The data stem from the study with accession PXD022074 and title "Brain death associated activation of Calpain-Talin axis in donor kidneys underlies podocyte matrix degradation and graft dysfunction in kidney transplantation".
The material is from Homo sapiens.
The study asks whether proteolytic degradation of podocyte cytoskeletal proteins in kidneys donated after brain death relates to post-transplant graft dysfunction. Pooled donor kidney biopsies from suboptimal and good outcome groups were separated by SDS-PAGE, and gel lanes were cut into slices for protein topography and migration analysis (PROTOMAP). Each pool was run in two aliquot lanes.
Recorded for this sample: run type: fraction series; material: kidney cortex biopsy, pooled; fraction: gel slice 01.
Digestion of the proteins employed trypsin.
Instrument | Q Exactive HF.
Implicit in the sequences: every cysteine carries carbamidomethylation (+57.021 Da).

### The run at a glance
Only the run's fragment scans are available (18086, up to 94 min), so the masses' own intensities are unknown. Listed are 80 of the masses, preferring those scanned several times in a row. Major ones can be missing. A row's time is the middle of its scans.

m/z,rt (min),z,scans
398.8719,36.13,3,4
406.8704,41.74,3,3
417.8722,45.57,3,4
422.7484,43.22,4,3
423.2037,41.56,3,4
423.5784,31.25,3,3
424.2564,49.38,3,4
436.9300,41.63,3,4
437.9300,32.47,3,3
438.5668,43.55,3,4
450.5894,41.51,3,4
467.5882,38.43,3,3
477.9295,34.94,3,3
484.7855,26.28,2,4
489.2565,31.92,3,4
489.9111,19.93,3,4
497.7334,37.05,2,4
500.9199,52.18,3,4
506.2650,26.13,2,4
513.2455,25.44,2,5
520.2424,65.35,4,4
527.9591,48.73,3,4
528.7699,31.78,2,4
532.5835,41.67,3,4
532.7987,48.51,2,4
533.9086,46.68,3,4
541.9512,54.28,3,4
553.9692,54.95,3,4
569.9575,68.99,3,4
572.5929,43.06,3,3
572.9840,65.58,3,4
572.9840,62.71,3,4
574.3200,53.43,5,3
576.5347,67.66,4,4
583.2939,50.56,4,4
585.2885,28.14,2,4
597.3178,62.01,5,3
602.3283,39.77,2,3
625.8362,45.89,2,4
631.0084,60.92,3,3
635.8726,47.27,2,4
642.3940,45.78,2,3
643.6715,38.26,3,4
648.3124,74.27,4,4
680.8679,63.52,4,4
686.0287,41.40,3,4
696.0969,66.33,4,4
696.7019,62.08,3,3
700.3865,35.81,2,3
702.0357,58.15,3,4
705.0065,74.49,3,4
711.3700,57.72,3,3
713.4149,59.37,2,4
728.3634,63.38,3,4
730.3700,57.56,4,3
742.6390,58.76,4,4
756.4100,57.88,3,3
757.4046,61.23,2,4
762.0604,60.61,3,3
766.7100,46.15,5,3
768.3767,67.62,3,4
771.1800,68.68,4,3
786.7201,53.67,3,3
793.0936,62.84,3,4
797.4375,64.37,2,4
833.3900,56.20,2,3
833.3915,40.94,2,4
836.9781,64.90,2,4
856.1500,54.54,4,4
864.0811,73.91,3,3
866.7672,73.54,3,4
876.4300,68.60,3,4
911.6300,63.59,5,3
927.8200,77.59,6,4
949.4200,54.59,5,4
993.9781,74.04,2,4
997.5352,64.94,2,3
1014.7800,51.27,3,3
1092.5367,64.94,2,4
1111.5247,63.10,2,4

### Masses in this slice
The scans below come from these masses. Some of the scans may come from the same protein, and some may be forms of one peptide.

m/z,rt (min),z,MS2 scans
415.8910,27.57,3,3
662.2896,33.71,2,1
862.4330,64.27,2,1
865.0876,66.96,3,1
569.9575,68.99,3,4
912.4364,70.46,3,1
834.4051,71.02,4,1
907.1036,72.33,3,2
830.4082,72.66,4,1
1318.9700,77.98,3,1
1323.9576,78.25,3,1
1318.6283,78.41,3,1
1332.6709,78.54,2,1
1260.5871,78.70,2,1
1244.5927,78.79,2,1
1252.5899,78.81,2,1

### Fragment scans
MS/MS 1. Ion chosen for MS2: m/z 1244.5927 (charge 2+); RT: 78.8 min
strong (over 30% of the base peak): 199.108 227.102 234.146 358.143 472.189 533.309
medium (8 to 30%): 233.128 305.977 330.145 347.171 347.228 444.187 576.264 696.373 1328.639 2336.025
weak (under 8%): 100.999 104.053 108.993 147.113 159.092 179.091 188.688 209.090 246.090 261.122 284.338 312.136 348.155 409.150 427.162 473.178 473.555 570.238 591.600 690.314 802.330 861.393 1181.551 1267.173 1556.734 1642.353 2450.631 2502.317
Match: [Delta:H(2)C(2)]-EAMNPYSLDIFEDQLYWISK
Certainty: good
Other candidates: n/a
Source protein: Low-density lipoprotein receptor-related protein 2 (LRP2, P98164)
Peak identities:
mz,ion
227.10,b2
472.19,b4
234.15,y2
533.31,y4
199.11,a2
358.14,b3
576.26,internal PYSLD
233.13,internal PY-CO
330.15,a3
347.23,y3
696.37,y5
348.16,internal PYS
209.09,b2-H2O
159.09,W immonium
261.12,internal PY
246.09,internal MN
147.11,y1
104.05,M immonium

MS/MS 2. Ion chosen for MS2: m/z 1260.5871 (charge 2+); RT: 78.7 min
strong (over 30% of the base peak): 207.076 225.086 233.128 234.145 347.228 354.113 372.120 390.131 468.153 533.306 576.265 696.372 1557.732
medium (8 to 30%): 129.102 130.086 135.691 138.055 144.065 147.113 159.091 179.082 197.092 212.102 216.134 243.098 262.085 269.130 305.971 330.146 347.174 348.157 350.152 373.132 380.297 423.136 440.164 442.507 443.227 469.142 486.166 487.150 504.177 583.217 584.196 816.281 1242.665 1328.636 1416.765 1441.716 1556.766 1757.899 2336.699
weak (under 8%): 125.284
Relative to scan 1, the neutral mass is about 31.99 Da heavier. Shared peaks include scan 1's y1, y2, y3, y4 and y5. Shifted by that mass: scan 1's b3 to 390.13, b4 to 504.18.
Match: [Acetyl]-EAM[Oxidation]NPYSLDIFEDQLYWISK
Certainty: fair
Other candidates: n/a
Source protein: Low-density lipoprotein receptor-related protein 2 (LRP2, P98164), if the peptide is right
Peak identities:
mz,ion
234.15,y2
225.09,b2-H2O
533.31,y4
347.23,y3
576.27,internal PYSLD
372.12,b3-H2O
696.37,y5
390.13,b3
504.18,b4
147.11,y1
1556.77,y12
262.09,internal M[Oxidation]N
1328.64,y10
330.15,internal PYS-H2O
1441.72,y11
348.16,internal PYS
584.20,b5-NH3
373.13,internal EDQ
129.10,y1-H2O
243.10,b2
159.09,W immonium
583.22,b5-H2O
216.13,y2-H2O
487.15,b4-NH3
350.15,internal YW
144.07,a1
130.09,y1-NH3
486.17,b4-H2O
212.10,internal NP

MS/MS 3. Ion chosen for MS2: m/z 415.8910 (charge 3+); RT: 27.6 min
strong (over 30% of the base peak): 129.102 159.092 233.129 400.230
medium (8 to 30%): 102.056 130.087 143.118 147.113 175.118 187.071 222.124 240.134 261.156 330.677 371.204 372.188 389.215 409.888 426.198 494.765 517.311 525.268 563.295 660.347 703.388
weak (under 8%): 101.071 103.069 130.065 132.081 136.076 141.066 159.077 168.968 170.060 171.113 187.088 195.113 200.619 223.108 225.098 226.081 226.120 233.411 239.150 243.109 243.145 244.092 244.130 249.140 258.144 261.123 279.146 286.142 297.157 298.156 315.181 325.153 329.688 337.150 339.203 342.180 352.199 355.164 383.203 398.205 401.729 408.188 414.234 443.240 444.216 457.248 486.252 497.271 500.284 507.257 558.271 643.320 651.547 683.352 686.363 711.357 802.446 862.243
Match: EKGEVWKQNK
Certainty: firm
Other candidates: n/a
Source protein: Low-density lipoprotein receptor-related protein 2 (LRP2, P98164)
Peak identities:
mz,ion
129.10,y1-H2O
159.09,W immonium
240.13,b2-H2O
426.20,b4-H2O
517.31,y4
409.89,p-H2O^3
372.19,y3-NH3
703.39,y5
494.77,y8^2
130.09,y1-NH3
371.20,y3-H2O
389.22,y3
147.11,y1
102.06,a1
525.27,b5-H2O
261.16,y2
297.16,b3-H2O
500.28,y4-NH3
443.24,internal WKQ
352.20,y5^2
401.73,y6^2
286.14,internal GEV
195.11,y3^2
258.14,b2
244.13,y2-NH3
686.36,y5-NH3
243.15,y2-H2O
101.07,Q immonium
414.23,internal KGEV
457.25,y7-H2O^2
486.25,y8-NH3^2

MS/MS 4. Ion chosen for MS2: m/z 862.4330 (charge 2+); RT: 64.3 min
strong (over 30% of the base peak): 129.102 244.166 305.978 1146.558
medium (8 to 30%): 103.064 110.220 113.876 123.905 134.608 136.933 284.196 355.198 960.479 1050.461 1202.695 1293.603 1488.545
Match: LGLM[Oxidation]FWTDWGKEPK
Certainty: good
Other candidates: n/a
Source protein: Low-density lipoprotein receptor-related protein 2 (LRP2, P98164)
Peak identities:
mz,ion
244.17,y2
1146.56,y9
129.10,y1-H2O
960.48,y8
284.20,b3
355.20,y3-H2O

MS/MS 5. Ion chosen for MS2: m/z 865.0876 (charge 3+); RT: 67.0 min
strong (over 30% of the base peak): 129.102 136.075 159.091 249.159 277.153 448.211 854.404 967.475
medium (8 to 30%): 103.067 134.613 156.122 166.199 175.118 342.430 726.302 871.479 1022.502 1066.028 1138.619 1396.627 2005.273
Match: IYWSDFKEDVIETIKYDGTDR
Certainty: good
Other candidates: n/a
Source protein: Low-density lipoprotein receptor-related protein 2 (LRP2, P98164)
Peak identities:
mz,ion
159.09,W immonium
249.16,a2
136.08,Y immonium
854.40,y7
277.15,b2
448.21,y4
967.48,y8
726.30,y6
175.12,y1
1066.03,y18^2
1022.50,y17^2

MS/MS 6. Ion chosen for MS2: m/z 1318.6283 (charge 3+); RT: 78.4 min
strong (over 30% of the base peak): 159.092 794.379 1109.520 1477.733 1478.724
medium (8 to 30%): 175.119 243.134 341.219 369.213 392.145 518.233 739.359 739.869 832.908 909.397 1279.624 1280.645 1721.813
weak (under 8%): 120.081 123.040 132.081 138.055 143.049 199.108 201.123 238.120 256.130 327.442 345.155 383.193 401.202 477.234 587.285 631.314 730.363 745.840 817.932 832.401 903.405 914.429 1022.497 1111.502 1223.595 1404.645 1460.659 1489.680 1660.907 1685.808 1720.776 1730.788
Match: IESAWMN[Deamidated]GEDRNILVFEDLGWPTGLSIDYLNNDR
Certainty: tentative
Other candidates: IESAWMNGEDRNILVFEDLGWPTGLSIDYLNNDR selected as M+1 [speculative]; IESAWMNGEDRN[Deamidated]ILVFEDLGWPTGLSIDYLNNDR [speculative]
Source protein: Low-density lipoprotein receptor-related protein 2 (LRP2, P98164)
Peak identities (top candidate):
mz,ion
1478.72,y13 13C
1477.73,y13
794.38,y6
159.09,W immonium
1109.52,y9
909.40,y7
392.15,internal FED
518.23,y4
175.12,y1
369.21,internal PTGL
739.36,y13^2
341.22,internal NIL
1279.62,y11
832.91,y14^2 13C
243.13,b2
631.31,y5
1022.50,y8
345.16,internal SAW
832.40,y14^2
120.08,F immonium
730.36,y13-H2O^2
256.13,internal PTG
238.12,internal PTG-H2O
199.11,internal PT
201.12,internal LS
587.29,b5
383.19,b4-H2O
401.20,b4

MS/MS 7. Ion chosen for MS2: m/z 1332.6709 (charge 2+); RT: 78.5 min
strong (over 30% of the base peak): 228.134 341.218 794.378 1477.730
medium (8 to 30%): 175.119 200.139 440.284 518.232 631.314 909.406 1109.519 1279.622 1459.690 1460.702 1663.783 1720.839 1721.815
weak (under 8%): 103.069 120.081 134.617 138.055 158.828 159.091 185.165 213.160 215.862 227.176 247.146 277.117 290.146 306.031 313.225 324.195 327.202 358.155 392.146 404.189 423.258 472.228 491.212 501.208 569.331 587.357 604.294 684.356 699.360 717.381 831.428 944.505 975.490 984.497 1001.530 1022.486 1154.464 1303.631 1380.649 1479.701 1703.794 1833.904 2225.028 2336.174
Match: NILVFEDLGWPTGLSIDYLNNDR
Certainty: firm
Other candidates: n/a
Source protein: Low-density lipoprotein receptor-related protein 2 (LRP2, P98164)
Peak identities:
mz,ion
1477.73,y13
341.22,b3
228.13,b2
794.38,y6
200.14,a2
440.28,b4
1109.52,y9
1720.84,y15
909.41,y7
175.12,y1
1279.62,y11
518.23,y4
1460.70,y13-NH3
1459.69,y13-H2O
631.31,y5
1663.78,y14
491.21,internal VFED
120.08,F immonium
831.43,b7
392.15,internal FED
290.15,y2
1001.53,b9
313.23,a3
1380.65,y12
699.36,b6-NH3
1833.90,y16
984.50,b9-NH3
277.12,internal FE
404.19,y3
324.20,b3-NH3
944.51,b8
587.36,b5
227.18,internal IL
1022.49,y8
423.26,b4-NH3
185.17,internal LV-CO
569.33,internal PTGLSI
247.15,internal VF
2225.03,y19
159.09,W immonium
1703.79,y15-NH3
213.16,internal LV
501.21,y4-NH3

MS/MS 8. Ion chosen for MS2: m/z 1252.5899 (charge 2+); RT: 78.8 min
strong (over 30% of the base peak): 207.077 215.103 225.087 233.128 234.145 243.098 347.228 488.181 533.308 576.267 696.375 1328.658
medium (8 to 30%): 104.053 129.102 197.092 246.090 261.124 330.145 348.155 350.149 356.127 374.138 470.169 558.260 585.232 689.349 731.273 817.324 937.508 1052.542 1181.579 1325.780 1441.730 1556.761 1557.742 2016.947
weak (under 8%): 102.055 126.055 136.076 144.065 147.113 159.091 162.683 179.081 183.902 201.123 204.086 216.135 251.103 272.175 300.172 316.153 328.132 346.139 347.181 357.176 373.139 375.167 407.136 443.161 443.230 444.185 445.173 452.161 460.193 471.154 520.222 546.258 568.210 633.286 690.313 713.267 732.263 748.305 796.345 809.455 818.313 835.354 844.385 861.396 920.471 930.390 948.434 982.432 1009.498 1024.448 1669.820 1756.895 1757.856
Relative to scan 1, the neutral mass is about 15.99 Da heavier. The peaks in common include that scan's y1, y2, y3, y4 and y5. Moved by the same mass: that scan's b2 to 243.10, b3 to 374.14, b4 to 488.18.
Match: [Acetyl]-EAMNPYSLDIFEDQLYWISK
Certainty: tentative
Other candidates: n/a
Source protein: Low-density lipoprotein receptor-related protein 2 (LRP2, P98164), if the peptide is right
Peak identities:
mz,ion
243.10,b2
234.15,y2
533.31,y4
576.27,internal PYSLD
347.23,y3
225.09,b2-H2O
233.13,internal PY-CO
1328.66,y10
696.38,y5
488.18,b4
215.10,a2
374.14,b3
330.15,internal PYS-H2O
261.12,internal PY
104.05,M immonium
246.09,internal MN
1556.76,y12
348.16,internal PYS
470.17,b4-H2O
129.10,y1-H2O
356.13,b3-H2O
1181.58,y9
350.15,internal YW
817.32,b7-H2O
937.51,y7
689.35,internal PYSLDI
1441.73,y11
585.23,b5
1052.54,y8
731.27,b6-NH3
809.46,y6
147.11,y1
159.09,W immonium
136.08,Y immonium
568.21,b5-NH3
216.14,y2-H2O
375.17,internal NPY
1756.90,y14
471.15,b4-NH3
346.14,a3
272.18,internal WI-CO
102.06,E immonium
144.07,a1
316.15,internal SLD
201.12,internal SL
300.17,internal WI
357.18,internal DQL
251.10,internal YS

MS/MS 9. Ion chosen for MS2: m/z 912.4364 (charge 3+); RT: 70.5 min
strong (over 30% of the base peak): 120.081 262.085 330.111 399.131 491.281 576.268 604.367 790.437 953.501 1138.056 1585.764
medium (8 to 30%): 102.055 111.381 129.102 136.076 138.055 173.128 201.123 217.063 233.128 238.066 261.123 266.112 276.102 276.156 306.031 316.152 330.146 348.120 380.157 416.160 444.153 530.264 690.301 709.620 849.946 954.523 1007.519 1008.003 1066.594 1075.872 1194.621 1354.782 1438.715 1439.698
Match: EAM[Oxidation]NPYSLDIFEDQLYWISKEK
Certainty: firm
Other candidates: n/a
Source protein: Low-density lipoprotein receptor-related protein 2 (LRP2, P98164)
Peak identities:
mz,ion
330.11,b3-H2O
491.28,y4
790.44,y6
262.09,internal M[Oxidation]N
576.27,internal PYSLD
1585.76,y12
120.08,F immonium
953.50,y7
604.37,y5
1438.72,y11
233.13,internal PY-CO
444.15,b4-H2O
129.10,y1-H2O
1007.52,y16^2
261.12,internal PY
316.15,internal SLD
348.12,b3
1066.59,y8
276.16,y2
136.08,Y immonium
849.95,y13^2
102.06,a1
201.12,internal SL
173.13,internal SL-CO

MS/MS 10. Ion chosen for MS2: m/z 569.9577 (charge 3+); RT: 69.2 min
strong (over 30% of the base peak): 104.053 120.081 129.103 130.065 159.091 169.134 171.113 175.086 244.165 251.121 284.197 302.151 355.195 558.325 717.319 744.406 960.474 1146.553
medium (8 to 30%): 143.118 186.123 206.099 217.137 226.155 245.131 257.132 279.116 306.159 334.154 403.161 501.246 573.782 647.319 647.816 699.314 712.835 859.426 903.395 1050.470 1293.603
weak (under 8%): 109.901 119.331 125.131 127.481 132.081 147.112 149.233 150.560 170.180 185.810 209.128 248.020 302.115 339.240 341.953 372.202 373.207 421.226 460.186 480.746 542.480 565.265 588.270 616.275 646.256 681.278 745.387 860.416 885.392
Relative to scan 4, this peptide measures about 16.00 Da lighter. The peaks in common include scan 4's b3, y2, y8 and y9.
Match: LGLMFWTDWGKEPK
Certainty: firm
Other candidates: n/a
Source protein: Low-density lipoprotein receptor-related protein 2 (LRP2, P98164)
Peak identities:
mz,ion
159.09,W immonium
244.17,y2
960.47,y8
251.12,internal MF-CO
104.05,M immonium
1146.55,y9
171.11,b2
744.41,y6
120.08,F immonium
558.33,y5
302.15,internal GLM
129.10,y1-H2O
284.20,b3
355.20,y3-H2O
334.15,internal FW
859.43,y7
143.12,a2
226.16,y2-H2O
217.14,internal LM-CO
306.16,internal FW-CO
245.13,internal LM
501.25,internal WGKE
403.16,internal WTD
573.78,y9^2
1293.60,y10
186.12,internal GK
712.84,y11^2
279.12,internal MF
647.32,y10^2
147.11,y1
373.21,y3
565.27,y9-NH3^2
480.75,y8^2
372.20,internal WGK
302.12,internal DW

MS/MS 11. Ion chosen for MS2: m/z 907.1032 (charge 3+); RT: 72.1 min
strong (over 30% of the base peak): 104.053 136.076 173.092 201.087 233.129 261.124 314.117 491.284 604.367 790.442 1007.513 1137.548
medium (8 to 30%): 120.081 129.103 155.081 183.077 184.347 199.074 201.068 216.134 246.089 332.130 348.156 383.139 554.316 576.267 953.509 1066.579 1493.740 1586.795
Compared with scan 9, the neutral mass is about 16.00 Da lighter. Shared peaks include that scan's y4, y5, y6, y7, y8 and y16^2. Shifted by that mass: scan 9's b3 to 332.13.
Match: EAMNPYSLDIFEDQLYWISKEK
Certainty: good
Other candidates: n/a
Source protein: Low-density lipoprotein receptor-related protein 2 (LRP2, P98164)
Peak identities:
mz,ion
201.09,b2
104.05,M immonium
233.13,internal PY-CO
790.44,y6
173.09,a2
491.28,y4
136.08,Y immonium
1007.51,y16^2
314.12,b3-H2O
261.12,internal PY
604.37,y5
576.27,internal PYSLD
120.08,F immonium
246.09,internal MN
953.51,y7
1066.58,y8
183.08,b2-H2O
348.16,internal PYS
216.13,internal SK
129.10,y1-H2O
332.13,b3

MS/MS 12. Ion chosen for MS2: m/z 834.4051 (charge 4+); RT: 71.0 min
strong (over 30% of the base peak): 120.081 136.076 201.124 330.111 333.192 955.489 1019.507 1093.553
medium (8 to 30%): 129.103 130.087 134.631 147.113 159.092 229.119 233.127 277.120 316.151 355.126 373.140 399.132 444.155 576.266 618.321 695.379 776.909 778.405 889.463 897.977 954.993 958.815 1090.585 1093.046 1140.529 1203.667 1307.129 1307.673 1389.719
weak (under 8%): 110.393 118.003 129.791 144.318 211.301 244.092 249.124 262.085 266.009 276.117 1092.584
Match: EAM[Oxidation]NPYSLDIFEDQLYWISKEKGEVWK
Certainty: good
Other candidates: n/a
Source protein: Low-density lipoprotein receptor-related protein 2 (LRP2, P98164)
Peak identities:
mz,ion
120.08,F immonium
330.11,b3-H2O
333.19,y2
1019.51,y16^2
136.08,Y immonium
201.12,internal SL
1090.59,y9
576.27,internal PYSLD
1093.05,y17^2
444.16,b4-H2O
229.12,internal LD
147.11,y1
776.91,y12^2
954.99,y15^2
1203.67,y10
316.15,internal SLD
129.10,y1-H2O
277.12,internal FE
159.09,W immonium
695.38,y11^2
130.09,y1-NH3
618.32,y5
244.09,internal DQ
262.09,internal M[Oxidation]N
249.12,internal FE-CO

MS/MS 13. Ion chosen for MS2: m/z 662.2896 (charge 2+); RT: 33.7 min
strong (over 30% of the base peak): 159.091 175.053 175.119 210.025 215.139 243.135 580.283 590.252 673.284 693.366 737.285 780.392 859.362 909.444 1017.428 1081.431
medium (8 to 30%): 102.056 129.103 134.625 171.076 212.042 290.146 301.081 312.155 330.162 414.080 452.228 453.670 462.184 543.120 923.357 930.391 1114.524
Match: IESAWM[Oxidation]NGEDR
Certainty: good
Other candidates: n/a
Source protein: Low-density lipoprotein receptor-related protein 2 (LRP2, P98164)
Peak identities:
mz,ion
215.14,a2
243.14,b2
1017.43,y9-CH4SO
175.12,y1
737.29,y6
859.36,y7-CH4SO
590.25,y5
159.09,W immonium
673.28,y6-CH4SO
1081.43,y9
923.36,y7
312.16,b3-H2O
290.15,y2
462.18,y7^2
330.16,b3
102.06,E immonium
453.67,y7-NH3^2

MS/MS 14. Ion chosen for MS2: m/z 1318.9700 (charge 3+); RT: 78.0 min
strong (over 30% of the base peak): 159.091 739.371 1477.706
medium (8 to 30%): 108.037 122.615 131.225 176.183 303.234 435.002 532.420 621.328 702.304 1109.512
Match: IESAWMNGEDRNILVFEDLGWPTGLSIDYLNNDR selected as M+2
Certainty: tentative
Other candidates: IESAWMN[Deamidated]GEDRNILVFEDLGWPTGLSIDYLNNDR selected as M+1 [speculative]
Source protein: Low-density lipoprotein receptor-related protein 2 (LRP2, P98164), if the peptide is right
Peak identities (top candidate):
mz,ion
1477.71,y13
739.37,y13^2
159.09,W immonium
1109.51,y9
702.30,b12^2

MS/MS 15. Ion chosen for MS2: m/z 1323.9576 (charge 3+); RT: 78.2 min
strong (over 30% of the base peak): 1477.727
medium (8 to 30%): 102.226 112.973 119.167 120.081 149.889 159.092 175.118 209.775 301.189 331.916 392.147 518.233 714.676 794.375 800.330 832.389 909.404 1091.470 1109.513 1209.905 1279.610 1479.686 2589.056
Match: IESAWM[Oxidation]N[Deamidated]GEDRNILVFEDLGWPTGLSIDYLNNDR
Certainty: tentative
Other candidates: IESAWM[Oxidation]NGEDRN[Deamidated]ILVFEDLGWPTGLSIDYLNNDR [speculative]; IESAWM[Oxidation]NGEDRNILVFEDLGWPTGLSIDYLNNDR selected as M+1 [speculative]
Source protein: Low-density lipoprotein receptor-related protein 2 (LRP2, P98164), if the peptide is right
Peak identities (top candidate):
mz,ion
1477.73,y13
794.38,y6
159.09,W immonium
1109.51,y9
175.12,y1
909.40,y7
1279.61,y11
120.08,F immonium
518.23,y4

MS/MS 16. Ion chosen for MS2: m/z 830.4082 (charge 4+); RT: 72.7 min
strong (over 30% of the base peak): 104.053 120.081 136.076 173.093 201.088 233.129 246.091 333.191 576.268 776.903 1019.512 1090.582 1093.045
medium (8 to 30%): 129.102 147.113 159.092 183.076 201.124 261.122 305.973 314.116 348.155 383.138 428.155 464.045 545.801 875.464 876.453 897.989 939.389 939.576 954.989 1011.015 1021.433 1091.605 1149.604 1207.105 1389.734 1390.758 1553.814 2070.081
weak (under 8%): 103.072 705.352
Relative to scan 12, the neutral mass is about 15.99 Da lighter. Recurring here: that scan's y1, y2, y9, y12^2, y15^2, y16^2 and y17^2.
Match: EAMNPYSLDIFEDQLYWISKEKGEVWK
Certainty: good
Other candidates: n/a
Source protein: Low-density lipoprotein receptor-related protein 2 (LRP2, P98164)
Peak identities:
mz,ion
120.08,F immonium
1019.51,y16^2
233.13,internal PY-CO
201.09,b2
246.09,internal MN
1093.05,y17^2
333.19,y2
136.08,Y immonium
1090.58,y9
776.90,y12^2
173.09,a2
576.27,internal PYSLD
104.05,M immonium
954.99,y15^2
1389.73,y11
159.09,W immonium
314.12,b3-H2O
261.12,internal PY
1011.02,y16-NH3^2
129.10,y1-H2O
201.12,internal SL
1207.11,y19^2
348.16,internal PYS
183.08,b2-H2O
1021.43,b9
545.80,y9^2
1149.60,y18^2
875.46,y7
428.16,b4-H2O
147.11,y1

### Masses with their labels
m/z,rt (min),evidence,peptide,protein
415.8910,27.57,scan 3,EKGEVWKQNK,LRP2
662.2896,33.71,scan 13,IESAWM[Oxidation]NGEDR,LRP2
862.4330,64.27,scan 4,LGLM[Oxidation]FWTDWGKEPK,LRP2
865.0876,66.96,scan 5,IYWSDFKEDVIETIKYDGTDR,LRP2
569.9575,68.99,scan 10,LGLMFWTDWGKEPK,LRP2
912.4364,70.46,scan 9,EAM[Oxidation]NPYSLDIFEDQLYWISKEK,LRP2
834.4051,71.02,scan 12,EAM[Oxidation]NPYSLDIFEDQLYWISKEKGEVWK,LRP2
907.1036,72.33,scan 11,EAMNPYSLDIFEDQLYWISKEK,LRP2
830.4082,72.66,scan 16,EAMNPYSLDIFEDQLYWISKEKGEVWK,LRP2
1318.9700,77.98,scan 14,IESAWMNGEDRNILVFEDLGWPTGLSIDYLNNDR selected as M+2 (only a guess),"LRP2, if the peptide is right"
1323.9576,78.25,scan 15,IESAWM[Oxidation]N[Deamidated]GEDRNILVFEDLGWPTGLSIDYLNNDR (only a guess),"LRP2, if the peptide is right"
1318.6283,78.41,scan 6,IESAWMN[Deamidated]GEDRNILVFEDLGWPTGLSIDYLNNDR (uncertain),LRP2
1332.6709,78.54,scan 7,NILVFEDLGWPTGLSIDYLNNDR,LRP2
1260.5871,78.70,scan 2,[Acetyl]-EAM[Oxidation]NPYSLDIFEDQLYWISK (uncertain),"LRP2, if the peptide is right"
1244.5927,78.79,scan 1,[Delta:H(2)C(2)]-EAMNPYSLDIFEDQLYWISK,LRP2
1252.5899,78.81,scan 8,[Acetyl]-EAMNPYSLDIFEDQLYWISK (uncertain),"LRP2, if the peptide is right"

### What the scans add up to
- Scans 1, 3, 4, 5, 6, 7, 9, 10, 11, 12, 13 and 16: 9 peptides of Low-density lipoprotein receptor-related protein 2 (LRP2, P98164). These scans cover residues 4196-4264 and 4270-4299 of its 4655 residues. Scans 2, 8, 14 and 15 may belong here too.